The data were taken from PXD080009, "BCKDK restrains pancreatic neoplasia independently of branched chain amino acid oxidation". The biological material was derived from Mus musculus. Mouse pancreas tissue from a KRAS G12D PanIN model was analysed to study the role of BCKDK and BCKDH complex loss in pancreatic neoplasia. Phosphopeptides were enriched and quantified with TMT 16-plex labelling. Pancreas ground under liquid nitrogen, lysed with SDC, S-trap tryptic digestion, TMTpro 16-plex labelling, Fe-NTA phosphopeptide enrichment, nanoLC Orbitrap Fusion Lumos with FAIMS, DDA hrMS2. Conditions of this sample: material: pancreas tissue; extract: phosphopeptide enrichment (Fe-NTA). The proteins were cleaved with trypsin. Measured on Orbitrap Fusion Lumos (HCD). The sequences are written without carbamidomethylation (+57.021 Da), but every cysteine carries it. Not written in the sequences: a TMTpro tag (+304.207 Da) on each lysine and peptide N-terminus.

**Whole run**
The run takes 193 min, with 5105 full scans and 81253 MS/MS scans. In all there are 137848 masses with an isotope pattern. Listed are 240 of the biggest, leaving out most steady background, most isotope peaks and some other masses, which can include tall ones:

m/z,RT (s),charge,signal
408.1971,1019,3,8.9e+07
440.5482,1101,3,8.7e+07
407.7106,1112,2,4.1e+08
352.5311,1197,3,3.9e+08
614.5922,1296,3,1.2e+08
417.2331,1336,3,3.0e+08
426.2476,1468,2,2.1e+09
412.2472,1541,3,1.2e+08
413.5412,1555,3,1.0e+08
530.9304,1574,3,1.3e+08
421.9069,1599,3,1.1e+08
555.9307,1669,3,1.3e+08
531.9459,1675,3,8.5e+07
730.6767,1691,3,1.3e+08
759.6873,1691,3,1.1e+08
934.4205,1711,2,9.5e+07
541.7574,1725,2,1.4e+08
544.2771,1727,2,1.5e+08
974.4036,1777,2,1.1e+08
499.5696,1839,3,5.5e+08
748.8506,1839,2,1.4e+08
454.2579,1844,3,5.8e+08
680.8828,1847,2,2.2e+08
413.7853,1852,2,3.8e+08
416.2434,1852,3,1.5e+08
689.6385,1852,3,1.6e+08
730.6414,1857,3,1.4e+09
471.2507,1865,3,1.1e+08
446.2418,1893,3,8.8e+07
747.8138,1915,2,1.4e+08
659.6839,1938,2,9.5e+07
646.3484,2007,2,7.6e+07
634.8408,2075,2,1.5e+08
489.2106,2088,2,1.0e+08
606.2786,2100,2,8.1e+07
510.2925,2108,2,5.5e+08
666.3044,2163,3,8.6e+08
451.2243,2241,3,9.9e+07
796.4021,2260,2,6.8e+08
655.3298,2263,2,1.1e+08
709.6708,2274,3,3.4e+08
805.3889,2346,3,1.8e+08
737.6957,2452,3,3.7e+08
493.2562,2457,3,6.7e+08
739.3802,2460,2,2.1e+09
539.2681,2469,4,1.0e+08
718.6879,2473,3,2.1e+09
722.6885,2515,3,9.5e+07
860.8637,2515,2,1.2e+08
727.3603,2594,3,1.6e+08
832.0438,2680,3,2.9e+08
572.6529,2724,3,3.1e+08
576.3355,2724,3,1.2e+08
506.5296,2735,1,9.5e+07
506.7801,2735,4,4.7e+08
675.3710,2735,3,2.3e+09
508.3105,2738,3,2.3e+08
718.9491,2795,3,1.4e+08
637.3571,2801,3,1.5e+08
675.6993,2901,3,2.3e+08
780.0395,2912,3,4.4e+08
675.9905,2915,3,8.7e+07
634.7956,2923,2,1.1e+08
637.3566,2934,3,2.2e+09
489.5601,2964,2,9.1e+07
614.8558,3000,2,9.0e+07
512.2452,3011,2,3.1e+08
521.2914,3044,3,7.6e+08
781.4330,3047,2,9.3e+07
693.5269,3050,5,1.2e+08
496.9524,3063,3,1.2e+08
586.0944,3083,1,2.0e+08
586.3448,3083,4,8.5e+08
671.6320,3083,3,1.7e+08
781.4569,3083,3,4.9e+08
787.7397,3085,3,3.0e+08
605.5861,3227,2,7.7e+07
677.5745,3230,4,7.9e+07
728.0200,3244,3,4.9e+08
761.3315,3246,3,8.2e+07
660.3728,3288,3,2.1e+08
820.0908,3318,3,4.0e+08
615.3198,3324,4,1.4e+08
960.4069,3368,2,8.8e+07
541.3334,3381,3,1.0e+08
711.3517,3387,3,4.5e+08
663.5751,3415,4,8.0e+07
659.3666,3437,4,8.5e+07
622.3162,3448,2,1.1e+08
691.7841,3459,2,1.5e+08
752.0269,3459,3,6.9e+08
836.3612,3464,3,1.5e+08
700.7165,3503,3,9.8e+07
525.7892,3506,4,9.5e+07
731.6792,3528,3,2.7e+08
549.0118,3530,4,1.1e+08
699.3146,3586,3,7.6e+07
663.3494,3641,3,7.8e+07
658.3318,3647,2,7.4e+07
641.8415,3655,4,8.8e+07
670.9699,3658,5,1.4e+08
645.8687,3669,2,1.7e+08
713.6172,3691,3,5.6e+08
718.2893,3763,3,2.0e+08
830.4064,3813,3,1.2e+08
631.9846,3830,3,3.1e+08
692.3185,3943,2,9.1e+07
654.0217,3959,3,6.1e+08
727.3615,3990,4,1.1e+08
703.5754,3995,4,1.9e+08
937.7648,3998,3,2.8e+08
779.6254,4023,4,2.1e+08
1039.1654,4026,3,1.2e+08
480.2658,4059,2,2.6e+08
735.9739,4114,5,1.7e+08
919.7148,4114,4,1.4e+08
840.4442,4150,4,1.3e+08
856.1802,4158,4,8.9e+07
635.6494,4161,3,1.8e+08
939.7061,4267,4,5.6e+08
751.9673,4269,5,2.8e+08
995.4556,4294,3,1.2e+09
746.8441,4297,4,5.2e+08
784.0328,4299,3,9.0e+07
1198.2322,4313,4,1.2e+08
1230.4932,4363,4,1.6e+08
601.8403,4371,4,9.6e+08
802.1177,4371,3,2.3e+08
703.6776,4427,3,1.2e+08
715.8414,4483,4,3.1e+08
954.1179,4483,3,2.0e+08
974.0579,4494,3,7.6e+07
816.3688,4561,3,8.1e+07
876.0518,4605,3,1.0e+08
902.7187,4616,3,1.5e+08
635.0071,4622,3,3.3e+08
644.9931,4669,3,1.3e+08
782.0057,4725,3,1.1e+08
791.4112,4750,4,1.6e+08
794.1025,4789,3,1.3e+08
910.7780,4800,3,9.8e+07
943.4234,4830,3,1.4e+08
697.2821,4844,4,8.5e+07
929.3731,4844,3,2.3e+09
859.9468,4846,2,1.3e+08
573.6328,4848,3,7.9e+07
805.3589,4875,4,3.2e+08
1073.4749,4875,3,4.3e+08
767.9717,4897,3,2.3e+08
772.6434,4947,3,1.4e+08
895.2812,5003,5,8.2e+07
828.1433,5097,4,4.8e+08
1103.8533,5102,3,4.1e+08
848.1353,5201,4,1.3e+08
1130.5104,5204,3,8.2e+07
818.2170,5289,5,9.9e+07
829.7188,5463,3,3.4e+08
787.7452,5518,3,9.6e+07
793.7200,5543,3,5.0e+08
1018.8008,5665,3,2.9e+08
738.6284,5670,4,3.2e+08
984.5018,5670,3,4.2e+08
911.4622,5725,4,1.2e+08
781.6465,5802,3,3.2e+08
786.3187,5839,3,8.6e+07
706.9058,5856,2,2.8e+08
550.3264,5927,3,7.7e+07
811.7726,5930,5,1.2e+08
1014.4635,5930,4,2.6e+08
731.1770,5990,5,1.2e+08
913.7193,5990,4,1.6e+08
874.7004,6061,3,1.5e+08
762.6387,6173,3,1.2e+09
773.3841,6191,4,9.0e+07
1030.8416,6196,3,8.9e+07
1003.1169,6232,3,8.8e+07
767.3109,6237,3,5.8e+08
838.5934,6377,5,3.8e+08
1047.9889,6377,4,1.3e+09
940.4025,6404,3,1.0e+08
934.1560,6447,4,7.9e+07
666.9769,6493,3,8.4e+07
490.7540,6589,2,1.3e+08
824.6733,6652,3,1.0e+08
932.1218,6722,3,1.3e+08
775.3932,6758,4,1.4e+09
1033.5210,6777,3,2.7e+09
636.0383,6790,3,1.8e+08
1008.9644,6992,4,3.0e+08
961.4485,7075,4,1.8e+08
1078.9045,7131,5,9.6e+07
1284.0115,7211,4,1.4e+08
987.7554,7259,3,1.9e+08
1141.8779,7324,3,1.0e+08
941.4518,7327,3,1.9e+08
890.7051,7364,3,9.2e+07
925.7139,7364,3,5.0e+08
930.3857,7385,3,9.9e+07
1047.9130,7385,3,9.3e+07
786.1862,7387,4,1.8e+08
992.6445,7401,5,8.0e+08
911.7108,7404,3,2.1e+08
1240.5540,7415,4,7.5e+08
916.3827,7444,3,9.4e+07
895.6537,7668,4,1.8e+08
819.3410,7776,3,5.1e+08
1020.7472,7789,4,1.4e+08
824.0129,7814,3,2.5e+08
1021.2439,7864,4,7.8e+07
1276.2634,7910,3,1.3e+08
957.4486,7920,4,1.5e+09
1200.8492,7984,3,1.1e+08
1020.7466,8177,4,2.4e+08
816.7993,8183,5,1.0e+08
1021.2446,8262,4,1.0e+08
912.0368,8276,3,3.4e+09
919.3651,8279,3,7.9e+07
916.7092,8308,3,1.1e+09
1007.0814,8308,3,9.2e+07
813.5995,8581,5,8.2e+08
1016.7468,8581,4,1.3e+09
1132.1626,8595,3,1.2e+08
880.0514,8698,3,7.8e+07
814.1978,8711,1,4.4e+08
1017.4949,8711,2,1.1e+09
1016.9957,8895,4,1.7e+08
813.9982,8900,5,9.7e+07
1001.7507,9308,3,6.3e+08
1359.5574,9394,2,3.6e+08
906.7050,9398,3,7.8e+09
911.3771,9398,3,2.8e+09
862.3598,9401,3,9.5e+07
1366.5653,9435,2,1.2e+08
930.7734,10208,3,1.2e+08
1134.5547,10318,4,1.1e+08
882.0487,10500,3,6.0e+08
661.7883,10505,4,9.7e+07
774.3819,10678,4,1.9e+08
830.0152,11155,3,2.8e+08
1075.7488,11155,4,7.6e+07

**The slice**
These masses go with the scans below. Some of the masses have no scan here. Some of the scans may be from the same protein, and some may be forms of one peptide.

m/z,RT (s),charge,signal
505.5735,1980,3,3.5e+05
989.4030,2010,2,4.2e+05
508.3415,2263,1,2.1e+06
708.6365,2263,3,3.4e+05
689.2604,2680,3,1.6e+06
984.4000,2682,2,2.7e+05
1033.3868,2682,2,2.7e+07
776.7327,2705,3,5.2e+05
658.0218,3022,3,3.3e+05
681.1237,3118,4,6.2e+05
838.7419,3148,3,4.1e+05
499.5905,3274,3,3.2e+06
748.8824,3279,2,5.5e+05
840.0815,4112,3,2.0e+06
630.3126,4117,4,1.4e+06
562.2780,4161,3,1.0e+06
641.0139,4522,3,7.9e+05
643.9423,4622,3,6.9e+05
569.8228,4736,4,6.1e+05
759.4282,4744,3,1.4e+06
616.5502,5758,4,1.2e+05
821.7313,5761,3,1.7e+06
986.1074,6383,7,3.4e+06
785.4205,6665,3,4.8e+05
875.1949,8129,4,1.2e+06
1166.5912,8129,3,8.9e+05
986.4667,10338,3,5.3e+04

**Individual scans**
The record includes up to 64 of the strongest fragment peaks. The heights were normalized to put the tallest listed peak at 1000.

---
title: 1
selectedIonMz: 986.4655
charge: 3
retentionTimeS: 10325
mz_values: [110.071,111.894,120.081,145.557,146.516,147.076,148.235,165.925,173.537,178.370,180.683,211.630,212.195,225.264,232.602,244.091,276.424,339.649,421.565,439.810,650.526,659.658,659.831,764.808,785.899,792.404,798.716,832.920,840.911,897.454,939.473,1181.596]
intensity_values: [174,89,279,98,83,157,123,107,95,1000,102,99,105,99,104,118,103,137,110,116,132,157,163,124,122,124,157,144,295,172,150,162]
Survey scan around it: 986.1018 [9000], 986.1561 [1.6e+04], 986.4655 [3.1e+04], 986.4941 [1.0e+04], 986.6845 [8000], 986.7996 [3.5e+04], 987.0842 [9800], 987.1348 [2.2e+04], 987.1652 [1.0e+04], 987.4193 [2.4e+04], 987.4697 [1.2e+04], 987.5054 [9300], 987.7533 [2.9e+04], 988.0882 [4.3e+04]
Best match: DSLGDFIEHYAQLGPSS[Phospho]PEQLAAGA
Probability correct: 75%
Could also be: DSLGDFIEHYAQLGPS[Phospho]SPEQLAAGA (confidence 15%)
Protein: Transcriptional regulator protein Pur-beta (Purb, O35295)
Ions assigned under the best match: [(110.071, "immonium H"), (120.081, "immonium F"), (147.076, "y2"), (659.831, "b9++"), (792.404, "b5"), (840.911, "b12++"), (897.454, "b13++"), (939.473, "b6"), (1181.596, "b8")]

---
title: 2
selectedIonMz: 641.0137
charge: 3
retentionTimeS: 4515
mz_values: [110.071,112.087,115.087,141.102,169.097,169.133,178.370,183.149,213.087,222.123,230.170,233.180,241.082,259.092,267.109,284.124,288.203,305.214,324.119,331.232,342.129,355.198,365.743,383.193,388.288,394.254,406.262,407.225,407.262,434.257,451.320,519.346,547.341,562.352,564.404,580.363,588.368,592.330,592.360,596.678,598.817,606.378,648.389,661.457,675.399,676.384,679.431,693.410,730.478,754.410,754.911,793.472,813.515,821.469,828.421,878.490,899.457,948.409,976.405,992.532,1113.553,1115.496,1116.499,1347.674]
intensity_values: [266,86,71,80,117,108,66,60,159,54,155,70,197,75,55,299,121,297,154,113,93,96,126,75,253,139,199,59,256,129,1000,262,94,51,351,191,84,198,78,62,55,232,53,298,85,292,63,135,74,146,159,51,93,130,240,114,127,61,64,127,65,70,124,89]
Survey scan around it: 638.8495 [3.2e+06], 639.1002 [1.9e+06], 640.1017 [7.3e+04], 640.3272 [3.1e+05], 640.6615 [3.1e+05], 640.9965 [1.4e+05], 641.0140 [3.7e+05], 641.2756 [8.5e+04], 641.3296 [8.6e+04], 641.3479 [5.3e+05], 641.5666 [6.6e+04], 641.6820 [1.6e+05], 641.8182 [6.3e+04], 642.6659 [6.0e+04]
Best match: TLSSQGNTS[Phospho]PLK
Probability correct: 98%
Protein: Leupaxin (Lpxn, Q99N69)
Ions assigned: [(305.214, "tag ion"), (331.232, "y3++"), (365.743, "y4-H3PO4++"), (406.262, "b1"), (451.320, "y1"), (519.346, "b2"), (564.404, "y2"), (588.368, "b3-H2O"), (606.378, "b3"), (661.457, "y3"), (675.399, "b4-H2O"), (693.410, "b4"), (730.478, "y4-H3PO4"), (793.472, "a5"), (821.469, "b5"), (878.490, "b6"), (992.532, "b7")]

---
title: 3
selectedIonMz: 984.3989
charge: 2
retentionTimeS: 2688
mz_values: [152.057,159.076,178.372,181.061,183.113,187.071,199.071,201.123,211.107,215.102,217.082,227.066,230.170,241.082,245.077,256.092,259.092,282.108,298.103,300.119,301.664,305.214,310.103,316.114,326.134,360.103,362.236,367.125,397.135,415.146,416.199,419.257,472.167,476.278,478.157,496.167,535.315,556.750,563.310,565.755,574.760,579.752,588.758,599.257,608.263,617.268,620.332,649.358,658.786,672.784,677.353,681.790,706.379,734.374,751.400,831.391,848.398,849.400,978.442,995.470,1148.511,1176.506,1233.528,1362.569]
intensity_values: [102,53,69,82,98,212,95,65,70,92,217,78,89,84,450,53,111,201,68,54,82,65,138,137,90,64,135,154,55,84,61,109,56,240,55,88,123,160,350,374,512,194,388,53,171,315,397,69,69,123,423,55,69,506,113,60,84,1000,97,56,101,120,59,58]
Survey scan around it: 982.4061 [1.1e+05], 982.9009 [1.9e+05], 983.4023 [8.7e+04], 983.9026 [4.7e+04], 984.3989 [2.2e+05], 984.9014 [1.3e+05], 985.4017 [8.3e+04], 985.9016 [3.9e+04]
Best match: GGGSGGGDES[Dehydrated]EGEEVDED
Probability correct: 80%
Could also be: GGGSGGGDESE[Dehydrated]GEEVDED (confidence 10%)
Protein: Transcriptional regulator protein Pur-beta (Purb, O35295)
Ions assigned under the best match: [(159.076, "int(EG-CO)"), (181.061, "int(ES[Dehydrated]-H2O)"), (187.071, "int(EG)"), (199.071, "int(ES[Dehydrated])"), (215.102, "int(VD)"), (241.082, "int(EE-H2O)"), (245.077, "y2-H2O"), (256.092, "int(S[Dehydrated]EG)"), (259.092, "int(EE)"), (298.103, "int(EGE-H2O)"), (305.214, "tag ion"), (316.114, "int(EGE)"), (360.103, "y3-H2O"), (362.236, "b1"), (419.257, "b2"), (476.278, "b3"), (535.315, "a4"), (563.310, "b4"), (620.332, "b5"), (649.358, "a6"), (677.353, "b6"), (706.379, "a7"), (734.374, "b7"), (831.391, "b8-H2O"), (849.400, "b8"), (978.442, "b9"), (1148.511, "a11"), (1176.506, "b11"), (1233.528, "b12"), (1362.569, "b13")]

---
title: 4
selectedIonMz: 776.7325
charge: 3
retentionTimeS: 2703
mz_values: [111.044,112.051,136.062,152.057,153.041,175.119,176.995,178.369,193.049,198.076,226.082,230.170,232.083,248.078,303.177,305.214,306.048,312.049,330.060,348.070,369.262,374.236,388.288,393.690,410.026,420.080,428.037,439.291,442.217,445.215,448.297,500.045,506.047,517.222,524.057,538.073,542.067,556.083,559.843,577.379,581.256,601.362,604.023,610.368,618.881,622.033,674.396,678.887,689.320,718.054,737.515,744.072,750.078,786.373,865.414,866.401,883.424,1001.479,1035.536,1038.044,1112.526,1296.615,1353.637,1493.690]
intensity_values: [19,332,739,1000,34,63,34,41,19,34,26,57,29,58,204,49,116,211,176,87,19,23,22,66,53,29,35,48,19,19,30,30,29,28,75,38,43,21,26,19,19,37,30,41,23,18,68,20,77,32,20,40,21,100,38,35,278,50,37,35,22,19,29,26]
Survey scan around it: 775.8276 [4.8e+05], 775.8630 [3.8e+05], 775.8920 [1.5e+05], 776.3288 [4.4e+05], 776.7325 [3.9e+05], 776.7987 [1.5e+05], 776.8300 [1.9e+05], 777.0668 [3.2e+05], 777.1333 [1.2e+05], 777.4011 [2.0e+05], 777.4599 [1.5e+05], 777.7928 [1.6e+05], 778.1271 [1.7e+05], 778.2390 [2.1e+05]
Best match: KAS[Phospho]GPSTQPPPSSDGAR
Probability correct: 98%
Protein: Inactive phospholipid phosphatase 7 (Plpp7, Q91WB2)
Ions assigned: [(175.119, "y1"), (303.177, "y3"), (305.214, "tag ion"), (369.262, "b1++"), (393.690, "y8++"), (439.291, "b3-H3PO4++"), (442.217, "y9++"), (559.843, "b6-H3PO4++"), (581.256, "int(PPPSSD)"), (610.368, "b7-H3PO4++"), (674.396, "b8-H3PO4++"), (689.320, "y7"), (737.515, "b1"), (744.072, "precursor-H3PO4+++"), (786.373, "y8"), (865.414, "y9-H2O"), (866.401, "y9-NH3"), (883.424, "y9"), (1112.526, "y11"), (1296.615, "y13"), (1353.637, "y14"), (1493.690, "y16-H3PO4")]

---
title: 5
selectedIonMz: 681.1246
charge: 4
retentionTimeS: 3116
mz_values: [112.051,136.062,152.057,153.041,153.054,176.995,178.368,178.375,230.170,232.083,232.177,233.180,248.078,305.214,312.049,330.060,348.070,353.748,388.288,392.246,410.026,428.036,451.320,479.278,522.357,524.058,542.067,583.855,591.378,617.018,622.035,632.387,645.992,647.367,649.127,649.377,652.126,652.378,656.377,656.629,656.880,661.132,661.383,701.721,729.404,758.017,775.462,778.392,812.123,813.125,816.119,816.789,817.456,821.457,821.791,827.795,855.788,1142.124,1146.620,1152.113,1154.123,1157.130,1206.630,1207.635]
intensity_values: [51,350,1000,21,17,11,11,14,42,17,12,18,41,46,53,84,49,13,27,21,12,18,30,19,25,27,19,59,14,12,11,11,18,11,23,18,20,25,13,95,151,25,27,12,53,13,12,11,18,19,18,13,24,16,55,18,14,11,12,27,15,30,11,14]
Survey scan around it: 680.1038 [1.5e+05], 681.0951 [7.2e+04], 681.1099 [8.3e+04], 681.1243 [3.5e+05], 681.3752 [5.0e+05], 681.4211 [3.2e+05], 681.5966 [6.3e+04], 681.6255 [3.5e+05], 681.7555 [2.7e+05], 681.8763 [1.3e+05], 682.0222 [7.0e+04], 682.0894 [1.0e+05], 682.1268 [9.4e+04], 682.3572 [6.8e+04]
Best match: SSPASKPGSTPSRPSS[Phospho]AK
Probability correct: 35%
Could also be: SSPASKPGSTPSRPS[Phospho]SAK (confidence 15%); SSPASKPGST[Phospho]PSRPSSAK (confidence 15%); SSPASKPGSTPS[Phospho]RPSSAK (confidence 10%)
Protein: Microtubule-associated protein RP/EB family member 2 (Mapre2, Q8R001), if the peptide is right
Ions assigned under the best match: [(305.214, "tag ion"), (392.246, "b1"), (451.320, "y1"), (479.278, "b2"), (522.357, "y2"), (583.855, "b6++"), (591.378, "y3-H3PO4"), (617.018, "b13+++"), (632.387, "b7++"), (647.367, "b4"), (652.378, "b8-NH3++"), (656.629, "precursor-H3PO4++++"), (656.880, "precursor-H3PO4++++ isotope"), (729.404, "y12-H3PO4++"), (775.462, "y5-H3PO4"), (778.392, "y12++")]

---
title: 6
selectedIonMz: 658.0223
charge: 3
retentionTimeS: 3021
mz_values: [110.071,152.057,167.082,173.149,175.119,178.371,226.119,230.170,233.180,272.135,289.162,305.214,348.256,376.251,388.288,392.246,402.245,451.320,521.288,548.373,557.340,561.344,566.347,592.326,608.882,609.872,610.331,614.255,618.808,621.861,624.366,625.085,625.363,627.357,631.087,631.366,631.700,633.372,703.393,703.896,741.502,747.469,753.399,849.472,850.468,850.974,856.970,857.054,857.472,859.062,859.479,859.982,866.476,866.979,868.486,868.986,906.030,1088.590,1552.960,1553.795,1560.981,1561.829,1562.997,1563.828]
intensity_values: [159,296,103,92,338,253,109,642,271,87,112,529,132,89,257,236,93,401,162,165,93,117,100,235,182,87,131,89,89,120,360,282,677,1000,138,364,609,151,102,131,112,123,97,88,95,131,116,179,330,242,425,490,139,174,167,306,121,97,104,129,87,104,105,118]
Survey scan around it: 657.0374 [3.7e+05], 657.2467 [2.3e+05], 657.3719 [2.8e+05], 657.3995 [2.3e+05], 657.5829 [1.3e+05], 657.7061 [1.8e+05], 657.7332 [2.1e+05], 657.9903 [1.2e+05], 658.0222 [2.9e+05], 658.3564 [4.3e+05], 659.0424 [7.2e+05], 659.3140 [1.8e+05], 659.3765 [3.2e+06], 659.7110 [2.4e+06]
Best match: SEAPKGS[Phospho]PQINR
Probability correct: 99%
Protein: Transmembrane and coiled-coil domains protein 1 (Tmcc1, Q69ZZ6)
Ions assigned: [(175.119, "y1"), (272.135, "y2-NH3"), (289.162, "y2"), (305.214, "tag ion"), (392.246, "b1"), (402.245, "y3"), (521.288, "b2"), (561.344, "b5++"), (592.326, "b3"), (610.331, "y5-NH3"), (624.366, "b7-H3PO4++"), (625.363, "precursor-H3PO4+++"), (627.357, "y5"), (753.399, "y7-H3PO4"), (1553.795, "b9-NH3")]

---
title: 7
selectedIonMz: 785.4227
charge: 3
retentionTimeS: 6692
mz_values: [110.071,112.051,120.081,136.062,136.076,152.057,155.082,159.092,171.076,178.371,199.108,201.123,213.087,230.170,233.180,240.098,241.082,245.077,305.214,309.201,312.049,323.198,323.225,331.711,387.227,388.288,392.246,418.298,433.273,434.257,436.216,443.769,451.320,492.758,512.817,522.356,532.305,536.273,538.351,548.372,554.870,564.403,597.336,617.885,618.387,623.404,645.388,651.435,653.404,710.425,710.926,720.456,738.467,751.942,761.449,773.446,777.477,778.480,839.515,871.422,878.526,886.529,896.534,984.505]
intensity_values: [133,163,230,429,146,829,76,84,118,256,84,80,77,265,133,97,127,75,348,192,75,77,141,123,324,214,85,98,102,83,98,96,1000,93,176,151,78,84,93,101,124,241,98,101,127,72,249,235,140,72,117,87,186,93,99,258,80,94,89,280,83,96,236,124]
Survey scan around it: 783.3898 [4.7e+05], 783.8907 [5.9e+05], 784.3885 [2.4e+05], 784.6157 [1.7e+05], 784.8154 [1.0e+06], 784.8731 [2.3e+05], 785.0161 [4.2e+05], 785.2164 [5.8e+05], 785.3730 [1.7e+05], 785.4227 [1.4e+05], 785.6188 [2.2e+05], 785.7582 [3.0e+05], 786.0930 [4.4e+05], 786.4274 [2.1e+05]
Best match: VSGPQITDNNTDSNRK
Probability correct: 90%
Protein: Vomeronasal type-1 receptor (Vmn1r240, D3YZG3)
Ions assigned: [(305.214, "tag ion"), (451.320, "y1"), (645.388, "b4"), (773.446, "b5"), (886.529, "b6")]

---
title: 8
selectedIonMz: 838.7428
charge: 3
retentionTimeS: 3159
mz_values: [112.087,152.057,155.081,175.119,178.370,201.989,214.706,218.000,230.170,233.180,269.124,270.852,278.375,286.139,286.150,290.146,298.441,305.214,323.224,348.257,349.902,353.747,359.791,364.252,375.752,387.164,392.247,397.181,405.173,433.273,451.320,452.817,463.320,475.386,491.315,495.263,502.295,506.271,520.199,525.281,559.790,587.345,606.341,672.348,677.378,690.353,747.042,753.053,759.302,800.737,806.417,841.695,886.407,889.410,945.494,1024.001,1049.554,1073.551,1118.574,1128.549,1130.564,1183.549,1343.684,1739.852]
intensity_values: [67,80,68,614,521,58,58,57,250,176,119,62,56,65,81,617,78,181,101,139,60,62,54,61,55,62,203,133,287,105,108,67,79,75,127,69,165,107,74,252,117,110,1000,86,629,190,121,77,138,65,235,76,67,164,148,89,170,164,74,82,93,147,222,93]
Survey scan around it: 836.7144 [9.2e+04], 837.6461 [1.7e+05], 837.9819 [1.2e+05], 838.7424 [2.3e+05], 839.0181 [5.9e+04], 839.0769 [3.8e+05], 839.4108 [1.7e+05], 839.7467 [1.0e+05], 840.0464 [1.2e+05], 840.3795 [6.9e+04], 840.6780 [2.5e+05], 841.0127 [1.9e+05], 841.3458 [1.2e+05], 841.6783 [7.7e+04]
Best match: SVDAPGNQPQS[Phospho]PKDDDR
Probability correct: 99%
Protein: Basic leucine zipper transcriptional factor ATF-like 3 (Batf3, Q9D275)
Ions assigned: [(112.087, "immonium R-NH3"), (155.081, "int(PG)"), (175.119, "y1"), (269.124, "int(PGN)"), (286.139, "int(VDA)"), (290.146, "y2"), (305.214, "tag ion"), (364.252, "a1"), (387.164, "y3-H2O"), (392.247, "b1"), (397.181, "int(PGNQ)"), (405.173, "y3"), (463.320, "a2"), (491.315, "b2"), (520.199, "y4"), (525.281, "y6++"), (559.790, "y7-H3PO4++"), (606.341, "b3"), (672.348, "y9-H3PO4++"), (677.378, "b4"), (945.494, "b7"), (1049.554, "y6"), (1073.551, "b8"), (1118.574, "y7-H3PO4"), (1343.684, "y9-H3PO4"), (1739.852, "y13-H3PO4")]

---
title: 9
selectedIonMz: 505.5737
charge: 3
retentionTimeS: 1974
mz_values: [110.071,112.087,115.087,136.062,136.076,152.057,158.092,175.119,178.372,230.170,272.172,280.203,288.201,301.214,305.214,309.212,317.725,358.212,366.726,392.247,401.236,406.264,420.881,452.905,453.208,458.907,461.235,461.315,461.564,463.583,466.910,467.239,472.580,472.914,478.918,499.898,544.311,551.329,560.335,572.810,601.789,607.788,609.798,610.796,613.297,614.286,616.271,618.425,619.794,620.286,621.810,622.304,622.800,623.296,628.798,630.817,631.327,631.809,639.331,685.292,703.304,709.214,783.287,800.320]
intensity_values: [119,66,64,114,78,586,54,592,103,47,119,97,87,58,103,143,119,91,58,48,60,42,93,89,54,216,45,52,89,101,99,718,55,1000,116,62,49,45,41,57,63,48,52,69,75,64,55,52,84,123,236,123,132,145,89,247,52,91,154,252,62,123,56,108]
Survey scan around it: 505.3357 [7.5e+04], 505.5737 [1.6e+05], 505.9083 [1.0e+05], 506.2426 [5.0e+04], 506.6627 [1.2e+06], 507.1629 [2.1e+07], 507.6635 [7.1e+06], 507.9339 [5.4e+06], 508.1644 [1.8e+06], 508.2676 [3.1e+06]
Best match: RRDS[Phospho]YYDR
Probability correct: 99%
Protein: Transformer-2 protein homolog alpha (Tra2a, Q6PFR5)
Ions assigned: [(112.087, "immonium R-NH3"), (136.076, "immonium Y"), (158.092, "y1-NH3"), (175.119, "y1"), (305.214, "tag ion"), (309.212, "b2++"), (358.212, "b3-NH3++"), (366.726, "b3++"), (401.236, "b4-H3PO4++"), (453.208, "y3"), (461.315, "b1"), (472.914, "precursor-H3PO4+++"), (499.898, "precursor-NH3+++"), (616.271, "y4"), (621.810, "b7-H3PO4++"), (685.292, "y5-H3PO4"), (800.320, "y6-H3PO4")]

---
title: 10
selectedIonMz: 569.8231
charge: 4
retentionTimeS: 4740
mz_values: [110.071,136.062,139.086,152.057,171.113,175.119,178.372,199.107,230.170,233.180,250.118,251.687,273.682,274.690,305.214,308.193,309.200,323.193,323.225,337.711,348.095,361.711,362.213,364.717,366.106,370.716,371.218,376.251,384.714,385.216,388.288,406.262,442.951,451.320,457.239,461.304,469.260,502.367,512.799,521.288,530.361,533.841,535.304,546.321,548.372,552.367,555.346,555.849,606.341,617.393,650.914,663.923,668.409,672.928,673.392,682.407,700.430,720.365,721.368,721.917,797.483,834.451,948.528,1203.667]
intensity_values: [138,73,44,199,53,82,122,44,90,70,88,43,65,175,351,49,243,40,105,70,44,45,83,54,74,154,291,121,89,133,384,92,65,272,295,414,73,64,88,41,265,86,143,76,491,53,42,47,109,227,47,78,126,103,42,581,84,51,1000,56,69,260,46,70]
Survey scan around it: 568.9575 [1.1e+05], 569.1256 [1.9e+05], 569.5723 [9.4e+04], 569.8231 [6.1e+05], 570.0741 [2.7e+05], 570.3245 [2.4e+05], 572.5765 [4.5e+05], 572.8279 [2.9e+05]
Best match: TEADLPKPTS[Phospho]PK
Probability correct: 99%
Protein: SH3 domain-binding protein 1 (Sh3bp1, P55194)
Ions assigned: [(171.113, "int(PT-CO)"), (199.107, "int(PT)"), (274.690, "y2++"), (305.214, "tag ion"), (309.200, "y3-H3PO4++"), (348.095, "int(PTS[Phospho]-H2O)"), (366.106, "int(PTS[Phospho])"), (406.262, "b1"), (451.320, "y1"), (457.239, "y5++"), (530.361, "y2-H2O"), (535.304, "b2"), (548.372, "y2"), (606.341, "b3"), (617.393, "y3-H3PO4"), (672.928, "y7-H3PO4++"), (673.392, "y6++"), (682.407, "b7++"), (721.368, "b4"), (721.917, "y7++"), (834.451, "b5")]

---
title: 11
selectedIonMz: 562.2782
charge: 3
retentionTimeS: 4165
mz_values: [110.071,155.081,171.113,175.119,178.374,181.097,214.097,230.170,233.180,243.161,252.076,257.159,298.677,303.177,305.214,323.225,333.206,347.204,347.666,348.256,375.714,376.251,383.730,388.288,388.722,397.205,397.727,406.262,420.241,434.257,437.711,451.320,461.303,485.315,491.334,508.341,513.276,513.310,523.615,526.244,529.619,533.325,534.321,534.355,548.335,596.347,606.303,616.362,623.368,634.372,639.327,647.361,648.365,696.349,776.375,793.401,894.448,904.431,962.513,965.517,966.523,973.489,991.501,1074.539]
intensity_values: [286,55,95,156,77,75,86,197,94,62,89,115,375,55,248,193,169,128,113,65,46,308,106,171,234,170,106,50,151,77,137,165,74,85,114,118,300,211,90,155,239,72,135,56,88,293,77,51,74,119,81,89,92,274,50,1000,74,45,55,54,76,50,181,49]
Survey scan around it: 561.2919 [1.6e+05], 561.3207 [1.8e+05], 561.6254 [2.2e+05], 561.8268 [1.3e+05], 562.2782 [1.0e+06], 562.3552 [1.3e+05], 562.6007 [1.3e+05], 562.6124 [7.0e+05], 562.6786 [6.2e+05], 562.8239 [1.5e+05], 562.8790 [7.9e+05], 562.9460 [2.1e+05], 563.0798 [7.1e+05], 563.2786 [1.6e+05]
Best match: AHT[Phospho]PTPGIYMGR
Probability correct: 99%
Protein: Transformer-2 protein homolog alpha (Tra2a, Q6PFR5)
Ions assigned: [(110.071, "immonium H"), (155.081, "int(PG)"), (171.113, "int(GI)"), (175.119, "y1"), (257.159, "b2++"), (298.677, "b3-H3PO4++"), (305.214, "tag ion"), (347.204, "b4-H3PO4++"), (347.666, "b3++"), (348.256, "a1"), (376.251, "b1"), (397.205, "y7++"), (397.727, "b5-H3PO4++"), (437.711, "b5-H2O++"), (485.315, "a2"), (513.310, "b2"), (526.244, "y4"), (529.619, "precursor-H3PO4+++"), (596.347, "b3-H3PO4"), (606.303, "y11-H3PO4++"), (639.327, "y5"), (696.349, "y6"), (776.375, "y7-NH3"), (793.401, "y7"), (894.448, "y8"), (973.489, "y9-H2O"), (991.501, "y9"), (1074.539, "y10-H3PO4")]

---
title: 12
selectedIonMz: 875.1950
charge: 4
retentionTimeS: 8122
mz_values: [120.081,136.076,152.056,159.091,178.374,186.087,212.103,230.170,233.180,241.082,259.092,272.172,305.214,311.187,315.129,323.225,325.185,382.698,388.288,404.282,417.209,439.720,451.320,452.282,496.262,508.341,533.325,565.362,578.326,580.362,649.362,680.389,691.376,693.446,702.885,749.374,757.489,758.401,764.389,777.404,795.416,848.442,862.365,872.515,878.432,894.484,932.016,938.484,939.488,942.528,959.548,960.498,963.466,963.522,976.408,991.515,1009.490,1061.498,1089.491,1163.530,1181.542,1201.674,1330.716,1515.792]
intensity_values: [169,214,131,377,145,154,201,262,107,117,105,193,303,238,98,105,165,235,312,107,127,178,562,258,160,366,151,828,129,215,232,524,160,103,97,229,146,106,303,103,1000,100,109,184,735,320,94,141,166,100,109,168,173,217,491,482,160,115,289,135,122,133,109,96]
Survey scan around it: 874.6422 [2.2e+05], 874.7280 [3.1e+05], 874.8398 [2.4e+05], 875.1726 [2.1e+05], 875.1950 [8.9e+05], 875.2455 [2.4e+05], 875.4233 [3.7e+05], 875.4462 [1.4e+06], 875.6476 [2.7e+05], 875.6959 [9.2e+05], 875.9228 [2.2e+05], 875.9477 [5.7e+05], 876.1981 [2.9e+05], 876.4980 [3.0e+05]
Best match: FGS[Phospho]ADNIPNLKDSLEEGQVDDGGK
Probability correct: 99%
Protein: Transmembrane and coiled-coil domains protein 1 (Tmcc1, Q69ZZ6)
Ions assigned: [(120.081, "immonium F"), (186.087, "int(GQ)"), (212.103, "int(PN)"), (241.082, "int(EE-H2O)"), (259.092, "int(EE)"), (305.214, "tag ion"), (315.129, "int(EGQ)"), (325.185, "int(NIP)"), (451.320, "y1"), (452.282, "b1"), (508.341, "y2"), (565.362, "y3"), (578.326, "b3-H3PO4"), (649.362, "b4-H3PO4"), (680.389, "y4"), (757.489, "int(PNLK)"), (764.389, "b5-H3PO4"), (777.404, "y5-H2O"), (795.416, "y5"), (862.365, "b5"), (872.515, "int(PNLKD)"), (878.432, "b6-H3PO4"), (894.484, "y6"), (932.016, "b12-H3PO4++"), (959.548, "int(PNLKDS)"), (976.408, "b6"), (991.515, "b7-H3PO4"), (1061.498, "a7"), (1089.491, "b7")]

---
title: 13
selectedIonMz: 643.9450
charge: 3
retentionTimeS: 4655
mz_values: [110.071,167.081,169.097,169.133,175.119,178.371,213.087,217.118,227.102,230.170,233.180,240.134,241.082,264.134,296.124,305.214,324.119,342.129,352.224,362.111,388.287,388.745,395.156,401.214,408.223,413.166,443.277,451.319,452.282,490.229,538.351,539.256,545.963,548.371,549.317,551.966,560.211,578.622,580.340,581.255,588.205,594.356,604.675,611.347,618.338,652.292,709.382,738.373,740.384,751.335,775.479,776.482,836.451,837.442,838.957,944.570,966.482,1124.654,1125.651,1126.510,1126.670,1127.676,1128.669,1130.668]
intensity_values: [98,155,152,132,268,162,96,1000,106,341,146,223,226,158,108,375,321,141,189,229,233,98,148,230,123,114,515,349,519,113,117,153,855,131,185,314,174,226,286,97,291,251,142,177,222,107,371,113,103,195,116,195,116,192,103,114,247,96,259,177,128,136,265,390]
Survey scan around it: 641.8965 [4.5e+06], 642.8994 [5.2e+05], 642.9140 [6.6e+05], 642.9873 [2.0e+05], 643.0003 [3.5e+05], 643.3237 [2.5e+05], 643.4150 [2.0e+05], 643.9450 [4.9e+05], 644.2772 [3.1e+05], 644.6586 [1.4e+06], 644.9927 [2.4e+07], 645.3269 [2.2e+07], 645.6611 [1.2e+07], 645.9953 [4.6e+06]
Best match: FQEQECPPS[Phospho]PEPT
Probability correct: 99%
Protein: Ras-related protein R-Ras2 (Rras2, P62071)
Ions assigned: [(217.118, "y2"), (305.214, "tag ion"), (452.282, "b1"), (580.340, "b2"), (709.382, "b3"), (837.442, "b4"), (966.482, "b5"), (1126.510, "b6")]

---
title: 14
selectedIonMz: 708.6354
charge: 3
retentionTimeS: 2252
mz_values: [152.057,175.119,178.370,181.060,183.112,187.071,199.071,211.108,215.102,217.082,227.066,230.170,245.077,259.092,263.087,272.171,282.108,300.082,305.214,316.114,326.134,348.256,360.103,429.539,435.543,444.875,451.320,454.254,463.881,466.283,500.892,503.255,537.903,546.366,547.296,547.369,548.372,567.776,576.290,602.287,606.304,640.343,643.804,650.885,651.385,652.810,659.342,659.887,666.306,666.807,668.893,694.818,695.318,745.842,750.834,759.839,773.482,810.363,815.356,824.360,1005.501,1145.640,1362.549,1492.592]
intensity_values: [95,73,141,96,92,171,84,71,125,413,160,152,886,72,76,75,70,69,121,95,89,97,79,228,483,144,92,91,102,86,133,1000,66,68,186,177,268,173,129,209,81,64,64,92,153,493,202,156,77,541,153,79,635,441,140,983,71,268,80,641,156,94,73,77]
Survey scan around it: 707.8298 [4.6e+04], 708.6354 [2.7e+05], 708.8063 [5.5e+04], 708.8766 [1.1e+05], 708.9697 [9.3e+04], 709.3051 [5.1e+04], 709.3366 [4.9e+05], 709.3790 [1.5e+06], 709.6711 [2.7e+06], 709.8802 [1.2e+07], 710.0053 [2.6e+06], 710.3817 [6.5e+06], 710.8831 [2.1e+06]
Best match: RGGGSGGGDES[Dehydrated]EGEEVDED
Probability correct: 40%
Protein: Transcriptional regulator protein Pur-beta (Purb, O35295), if the peptide is right
Ions assigned: [(181.060, "int(ES[Dehydrated]-H2O)"), (187.071, "int(EG)"), (199.071, "int(ES[Dehydrated])"), (215.102, "int(VD)"), (245.077, "y2-H2O"), (259.092, "int(EE)"), (263.087, "y2"), (305.214, "tag ion"), (316.114, "int(EGE)"), (360.103, "y3-H2O"), (503.255, "b9++"), (567.776, "b10++"), (602.287, "b11++"), (666.807, "b12++"), (695.318, "b13++"), (750.834, "b14-H2O++"), (759.839, "b14++"), (815.356, "b15-H2O++"), (824.360, "b15++"), (1005.501, "b9")]

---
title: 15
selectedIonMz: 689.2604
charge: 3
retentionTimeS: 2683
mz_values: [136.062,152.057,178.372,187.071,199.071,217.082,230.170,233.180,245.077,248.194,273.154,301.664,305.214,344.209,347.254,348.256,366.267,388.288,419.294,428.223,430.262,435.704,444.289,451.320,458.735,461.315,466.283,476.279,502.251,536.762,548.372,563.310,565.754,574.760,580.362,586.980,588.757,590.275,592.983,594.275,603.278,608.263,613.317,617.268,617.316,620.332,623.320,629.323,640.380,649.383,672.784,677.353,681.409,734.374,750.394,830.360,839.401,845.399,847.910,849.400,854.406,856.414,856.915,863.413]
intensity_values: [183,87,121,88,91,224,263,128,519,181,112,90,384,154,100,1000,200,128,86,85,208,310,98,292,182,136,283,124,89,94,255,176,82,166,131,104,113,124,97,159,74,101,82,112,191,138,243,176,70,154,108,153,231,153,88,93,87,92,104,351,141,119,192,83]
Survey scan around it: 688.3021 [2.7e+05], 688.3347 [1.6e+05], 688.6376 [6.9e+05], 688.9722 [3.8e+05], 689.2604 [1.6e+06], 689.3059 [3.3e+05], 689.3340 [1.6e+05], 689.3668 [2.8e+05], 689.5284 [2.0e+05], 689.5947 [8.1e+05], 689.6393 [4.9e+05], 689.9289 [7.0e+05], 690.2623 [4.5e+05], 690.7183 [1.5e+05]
Best match: GGGSGGGDES[Phospho]EGEEVDED
Probability correct: 90%
Protein: Transcriptional regulator protein Pur-beta (Purb, O35295)
Ions assigned: [(245.077, "y2-H2O"), (305.214, "tag ion"), (476.279, "b3"), (563.310, "b4"), (620.332, "b5"), (677.353, "b6"), (734.374, "b7"), (849.400, "b8")]

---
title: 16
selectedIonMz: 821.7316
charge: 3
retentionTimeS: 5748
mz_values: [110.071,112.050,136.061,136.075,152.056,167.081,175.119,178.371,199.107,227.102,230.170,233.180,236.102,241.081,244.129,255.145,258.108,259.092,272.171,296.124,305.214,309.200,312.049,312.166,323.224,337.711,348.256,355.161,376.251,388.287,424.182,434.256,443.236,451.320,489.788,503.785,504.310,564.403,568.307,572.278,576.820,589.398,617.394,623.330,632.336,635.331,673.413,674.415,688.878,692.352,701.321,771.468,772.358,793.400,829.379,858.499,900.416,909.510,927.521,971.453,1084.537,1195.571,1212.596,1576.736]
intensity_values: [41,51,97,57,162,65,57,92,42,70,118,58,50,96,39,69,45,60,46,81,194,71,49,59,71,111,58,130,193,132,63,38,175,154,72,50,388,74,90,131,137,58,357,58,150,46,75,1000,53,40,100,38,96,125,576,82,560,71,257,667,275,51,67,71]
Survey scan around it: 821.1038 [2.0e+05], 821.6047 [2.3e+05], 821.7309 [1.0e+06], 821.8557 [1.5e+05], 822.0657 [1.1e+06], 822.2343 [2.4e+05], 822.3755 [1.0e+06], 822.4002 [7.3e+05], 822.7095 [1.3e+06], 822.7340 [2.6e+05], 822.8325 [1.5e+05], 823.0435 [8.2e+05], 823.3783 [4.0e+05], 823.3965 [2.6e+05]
Best match: AQLGPSS[Phospho]PEQLAAGAEEGGGPR
Probability correct: 98%
Protein: Transcriptional regulator protein Pur-beta (Purb, O35295)
Ions assigned: [(175.119, "y1"), (199.107, "int(PE-CO)"), (227.102, "int(PE)"), (241.081, "int(EE-H2O)"), (255.145, "y2-NH3"), (258.108, "int(EQ)"), (259.092, "int(EE)"), (272.171, "y2"), (305.214, "tag ion"), (312.166, "y3-NH3"), (348.256, "a1"), (355.161, "int(PEQ)"), (376.251, "b1"), (443.236, "y5"), (504.310, "b2"), (572.278, "y6"), (589.398, "a3"), (617.394, "b3"), (674.415, "b4"), (701.321, "y7"), (771.468, "b5"), (772.358, "y8"), (829.379, "y9"), (858.499, "b6"), (900.416, "y10"), (927.521, "b7-H3PO4"), (971.453, "y11"), (1084.537, "y12"), (1195.571, "y13-NH3"), (1212.596, "y13")]

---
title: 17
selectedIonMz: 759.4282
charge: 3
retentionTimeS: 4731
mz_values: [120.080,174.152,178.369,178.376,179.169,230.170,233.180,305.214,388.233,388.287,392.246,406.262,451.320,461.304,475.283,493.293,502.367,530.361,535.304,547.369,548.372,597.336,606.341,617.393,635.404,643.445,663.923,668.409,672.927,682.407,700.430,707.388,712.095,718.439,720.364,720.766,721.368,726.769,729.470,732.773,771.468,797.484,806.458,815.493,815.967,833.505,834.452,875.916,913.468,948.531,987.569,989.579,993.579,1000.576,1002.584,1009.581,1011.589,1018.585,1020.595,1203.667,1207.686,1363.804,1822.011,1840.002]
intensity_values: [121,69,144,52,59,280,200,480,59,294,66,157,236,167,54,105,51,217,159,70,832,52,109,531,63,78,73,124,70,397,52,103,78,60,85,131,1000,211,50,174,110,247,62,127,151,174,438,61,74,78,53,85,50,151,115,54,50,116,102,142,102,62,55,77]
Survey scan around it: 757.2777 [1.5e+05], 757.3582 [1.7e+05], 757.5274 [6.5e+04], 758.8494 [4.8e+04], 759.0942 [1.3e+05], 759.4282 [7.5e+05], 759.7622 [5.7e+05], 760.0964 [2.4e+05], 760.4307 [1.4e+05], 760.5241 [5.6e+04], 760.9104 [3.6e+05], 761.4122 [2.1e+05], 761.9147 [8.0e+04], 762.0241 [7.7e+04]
Same neutral mass as scan 10, in a different charge state and at about the same time. Recurring here: that scan's b1, b2, b3, b4, b5, b7++, y1 and y2.
Best match: TEADLPKPTS[Phospho]PK
Probability correct: 80%
Could also be: TEADLPKPT[Phospho]SPK (confidence 15%)
Protein: SH3 domain-binding protein 1 (Sh3bp1, P55194)
Ions assigned under the best match: [(305.214, "tag ion"), (406.262, "b1"), (451.320, "y1"), (530.361, "y2-H2O"), (535.304, "b2"), (548.372, "y2"), (606.341, "b3"), (617.393, "y3-H3PO4"), (643.445, "int(LPK)"), (672.927, "y7-H3PO4++"), (682.407, "b7++"), (718.439, "y4-H3PO4"), (721.368, "b4"), (726.769, "precursor-H3PO4+++"), (729.470, "y8-H3PO4++"), (806.458, "a5"), (815.493, "y5-H3PO4"), (815.967, "b10-H3PO4++"), (834.452, "b5"), (913.468, "y5"), (1363.804, "b7")]

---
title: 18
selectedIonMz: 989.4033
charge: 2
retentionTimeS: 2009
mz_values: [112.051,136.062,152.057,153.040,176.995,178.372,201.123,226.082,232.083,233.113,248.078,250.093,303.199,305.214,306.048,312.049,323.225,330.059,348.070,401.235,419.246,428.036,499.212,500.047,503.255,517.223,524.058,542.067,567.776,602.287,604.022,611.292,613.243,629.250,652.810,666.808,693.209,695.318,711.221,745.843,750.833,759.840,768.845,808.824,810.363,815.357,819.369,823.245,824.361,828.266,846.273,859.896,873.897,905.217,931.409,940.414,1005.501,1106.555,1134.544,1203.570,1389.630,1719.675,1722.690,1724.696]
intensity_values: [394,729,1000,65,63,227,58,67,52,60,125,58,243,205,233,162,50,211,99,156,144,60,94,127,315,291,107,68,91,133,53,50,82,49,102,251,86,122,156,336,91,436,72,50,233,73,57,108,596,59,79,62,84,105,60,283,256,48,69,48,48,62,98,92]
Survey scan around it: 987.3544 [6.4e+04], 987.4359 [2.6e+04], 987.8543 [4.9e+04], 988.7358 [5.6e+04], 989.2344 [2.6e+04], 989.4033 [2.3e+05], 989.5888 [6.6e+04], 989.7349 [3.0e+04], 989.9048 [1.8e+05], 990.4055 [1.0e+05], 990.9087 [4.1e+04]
Best match: RGGGSGGGDES[Phospho]EGEEVD
Probability correct: 99%
Protein: Transcriptional regulator protein Pur-beta (Purb, O35295)
Ions assigned: [(233.113, "y2"), (305.214, "tag ion"), (503.255, "b9++"), (567.776, "b10++"), (602.287, "b11-H3PO4++"), (666.808, "b12-H3PO4++"), (695.318, "b13-H3PO4++"), (759.840, "b14-H3PO4++"), (808.824, "b14++"), (824.361, "b15-H3PO4++"), (873.897, "b16-H3PO4++"), (940.414, "precursor-H3PO4++"), (1005.501, "b9"), (1106.555, "a10"), (1134.544, "b10"), (1203.570, "b11-H3PO4"), (1389.630, "b13-H3PO4")]

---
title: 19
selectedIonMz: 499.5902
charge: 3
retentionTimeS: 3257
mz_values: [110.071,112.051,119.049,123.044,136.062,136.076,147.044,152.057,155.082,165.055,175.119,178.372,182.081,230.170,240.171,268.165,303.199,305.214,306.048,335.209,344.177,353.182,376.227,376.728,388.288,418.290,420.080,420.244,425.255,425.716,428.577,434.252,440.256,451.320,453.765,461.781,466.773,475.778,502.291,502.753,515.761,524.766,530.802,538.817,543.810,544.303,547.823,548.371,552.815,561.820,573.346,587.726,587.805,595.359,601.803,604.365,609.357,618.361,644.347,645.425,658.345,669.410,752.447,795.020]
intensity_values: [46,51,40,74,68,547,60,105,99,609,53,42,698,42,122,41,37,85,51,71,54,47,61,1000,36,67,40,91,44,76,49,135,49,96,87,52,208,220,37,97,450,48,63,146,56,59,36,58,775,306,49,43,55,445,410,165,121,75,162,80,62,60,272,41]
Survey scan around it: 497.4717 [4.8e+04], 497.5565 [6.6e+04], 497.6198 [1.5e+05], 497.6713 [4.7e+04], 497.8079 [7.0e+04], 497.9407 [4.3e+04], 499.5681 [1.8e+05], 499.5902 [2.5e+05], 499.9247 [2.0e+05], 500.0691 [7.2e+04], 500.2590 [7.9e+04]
Best match: RAHT[Phospho]PTPGIY
Probability correct: 99%
Protein: Transformer-2 protein homolog alpha (Tra2a, Q6PFR5)
Ions assigned: [(110.071, "immonium H"), (136.076, "immonium Y"), (155.082, "int(PG)"), (182.081, "y1"), (268.165, "int(PGI)"), (305.214, "tag ion"), (335.209, "b3++"), (353.182, "int(PTPG)"), (376.728, "b4-H3PO4++"), (425.255, "b5-H3PO4++"), (425.716, "b4++"), (475.778, "b6-H3PO4++"), (515.761, "b6-H2O++"), (524.766, "b6++"), (552.815, "b8-H3PO4++"), (601.803, "b8++"), (609.357, "b9-H3PO4++"), (658.345, "b9++"), (669.410, "b3"), (752.447, "b4-H3PO4")]

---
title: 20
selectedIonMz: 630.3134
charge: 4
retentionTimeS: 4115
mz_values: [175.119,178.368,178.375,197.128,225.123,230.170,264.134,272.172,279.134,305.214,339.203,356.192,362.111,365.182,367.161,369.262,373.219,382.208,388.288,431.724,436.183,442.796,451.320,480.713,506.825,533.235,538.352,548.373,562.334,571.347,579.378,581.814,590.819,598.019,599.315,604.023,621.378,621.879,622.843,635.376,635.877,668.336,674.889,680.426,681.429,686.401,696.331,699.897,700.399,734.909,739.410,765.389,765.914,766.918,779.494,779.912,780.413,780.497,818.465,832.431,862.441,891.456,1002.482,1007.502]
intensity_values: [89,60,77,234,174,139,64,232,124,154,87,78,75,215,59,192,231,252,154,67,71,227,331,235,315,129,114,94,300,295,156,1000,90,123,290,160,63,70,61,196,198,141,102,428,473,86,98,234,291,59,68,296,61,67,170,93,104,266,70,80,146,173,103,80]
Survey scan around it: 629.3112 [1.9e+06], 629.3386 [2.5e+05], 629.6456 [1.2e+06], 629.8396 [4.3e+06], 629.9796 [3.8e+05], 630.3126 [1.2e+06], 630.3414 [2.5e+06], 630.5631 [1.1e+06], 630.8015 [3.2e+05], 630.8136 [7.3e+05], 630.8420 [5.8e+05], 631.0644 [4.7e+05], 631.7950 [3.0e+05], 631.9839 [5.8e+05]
Best match: KFQEQECPPS[Phospho]PEPTR
Probability correct: 99%
Protein: Ras-related protein R-Ras2 (Rras2, P62071)
Ions assigned: [(175.119, "y1"), (305.214, "tag ion"), (356.192, "y3-NH3"), (362.111, "int(PPS[Phospho])"), (369.262, "b1++"), (373.219, "y3"), (431.724, "y8-H3PO4++"), (442.796, "b2++"), (480.713, "y8++"), (506.825, "b3++"), (533.235, "int(FQEQ)"), (571.347, "b4++"), (599.315, "y5"), (635.376, "b5++"), (635.877, "b5++ isotope"), (668.336, "y6-H3PO4"), (699.897, "b6++"), (700.399, "b6++ isotope"), (765.389, "y7-H3PO4"), (779.912, "b7++"), (780.413, "b7++ isotope"), (862.441, "y8-H3PO4")]

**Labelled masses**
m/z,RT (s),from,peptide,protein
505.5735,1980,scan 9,RRDS[Phospho]YYDR,Tra2a
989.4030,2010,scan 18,RGGGSGGGDES[Phospho]EGEEVD,Purb
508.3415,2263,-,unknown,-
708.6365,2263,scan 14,RGGGSGGGDES[Dehydrated]EGEEVDED (only a guess),"Purb, if the peptide is right"
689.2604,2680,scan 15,GGGSGGGDES[Phospho]EGEEVDED,Purb
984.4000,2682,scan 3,GGGSGGGDES[Dehydrated]EGEEVDED (site uncertain),Purb
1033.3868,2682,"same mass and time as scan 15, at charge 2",GGGSGGGDES[Phospho]EGEEVDED,Purb
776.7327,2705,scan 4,KAS[Phospho]GPSTQPPPSSDGAR,Plpp7
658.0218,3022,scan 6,SEAPKGS[Phospho]PQINR,Tmcc1
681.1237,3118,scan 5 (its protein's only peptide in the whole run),SSPASKPGSTPSRPSS[Phospho]AK (only a guess),"Mapre2, if the peptide is right (rests on one peptide)"
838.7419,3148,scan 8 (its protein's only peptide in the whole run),SVDAPGNQPQS[Phospho]PKDDDR,Batf3 (rests on one peptide)
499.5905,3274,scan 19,RAHT[Phospho]PTPGIY,Tra2a
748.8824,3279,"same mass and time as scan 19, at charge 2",RAHT[Phospho]PTPGIY,Tra2a
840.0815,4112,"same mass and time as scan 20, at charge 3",KFQEQECPPS[Phospho]PEPTR,Rras2
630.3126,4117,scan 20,KFQEQECPPS[Phospho]PEPTR,Rras2
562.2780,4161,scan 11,AHT[Phospho]PTPGIYMGR,Tra2a
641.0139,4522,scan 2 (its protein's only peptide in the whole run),TLSSQGNTS[Phospho]PLK,Lpxn (rests on one peptide)
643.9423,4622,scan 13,FQEQECPPS[Phospho]PEPT,Rras2
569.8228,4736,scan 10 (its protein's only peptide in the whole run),TEADLPKPTS[Phospho]PK,Sh3bp1 (rests on one peptide)
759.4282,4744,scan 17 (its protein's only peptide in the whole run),TEADLPKPTS[Phospho]PK (site uncertain),Sh3bp1 (rests on one peptide)
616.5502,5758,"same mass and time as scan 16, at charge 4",AQLGPSS[Phospho]PEQLAAGAEEGGGPR,Purb
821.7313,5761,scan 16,AQLGPSS[Phospho]PEQLAAGAEEGGGPR,Purb
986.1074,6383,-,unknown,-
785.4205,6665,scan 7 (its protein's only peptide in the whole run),VSGPQITDNNTDSNRK,Vmn1r240 (rests on one peptide)
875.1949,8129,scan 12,FGS[Phospho]ADNIPNLKDSLEEGQVDDGGK,Tmcc1
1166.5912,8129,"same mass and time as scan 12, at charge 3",FGS[Phospho]ADNIPNLKDSLEEGQVDDGGK,Tmcc1
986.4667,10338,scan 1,DSLGDFIEHYAQLGPSS[Phospho]PEQLAAGA (site uncertain),Purb

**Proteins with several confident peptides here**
- Scans 1, 3, 15, 16 and 18: 4 peptides of Transcriptional regulator protein Pur-beta (Purb, O35295). These scans cover residues 97-128 and 306-324 of its 324 residues. Scan 14 may belong here too.
- Scans 6 and 12: 2 peptides of Transmembrane and coiled-coil domains protein 1 (Tmcc1, Q69ZZ6). These scans cover residues 128-139 and 376-399 of its 649 residues.
- Scans 9, 11 and 19: 3 peptides of Transformer-2 protein homolog alpha (Tra2a, Q6PFR5). These scans cover residues 197-209 and 234-241 of its 281 residues.
- Scans 13 and 20: 2 peptides of Ras-related protein R-Ras2 (Rras2, P62071). These scans cover residues 177-191 of its 204 residues.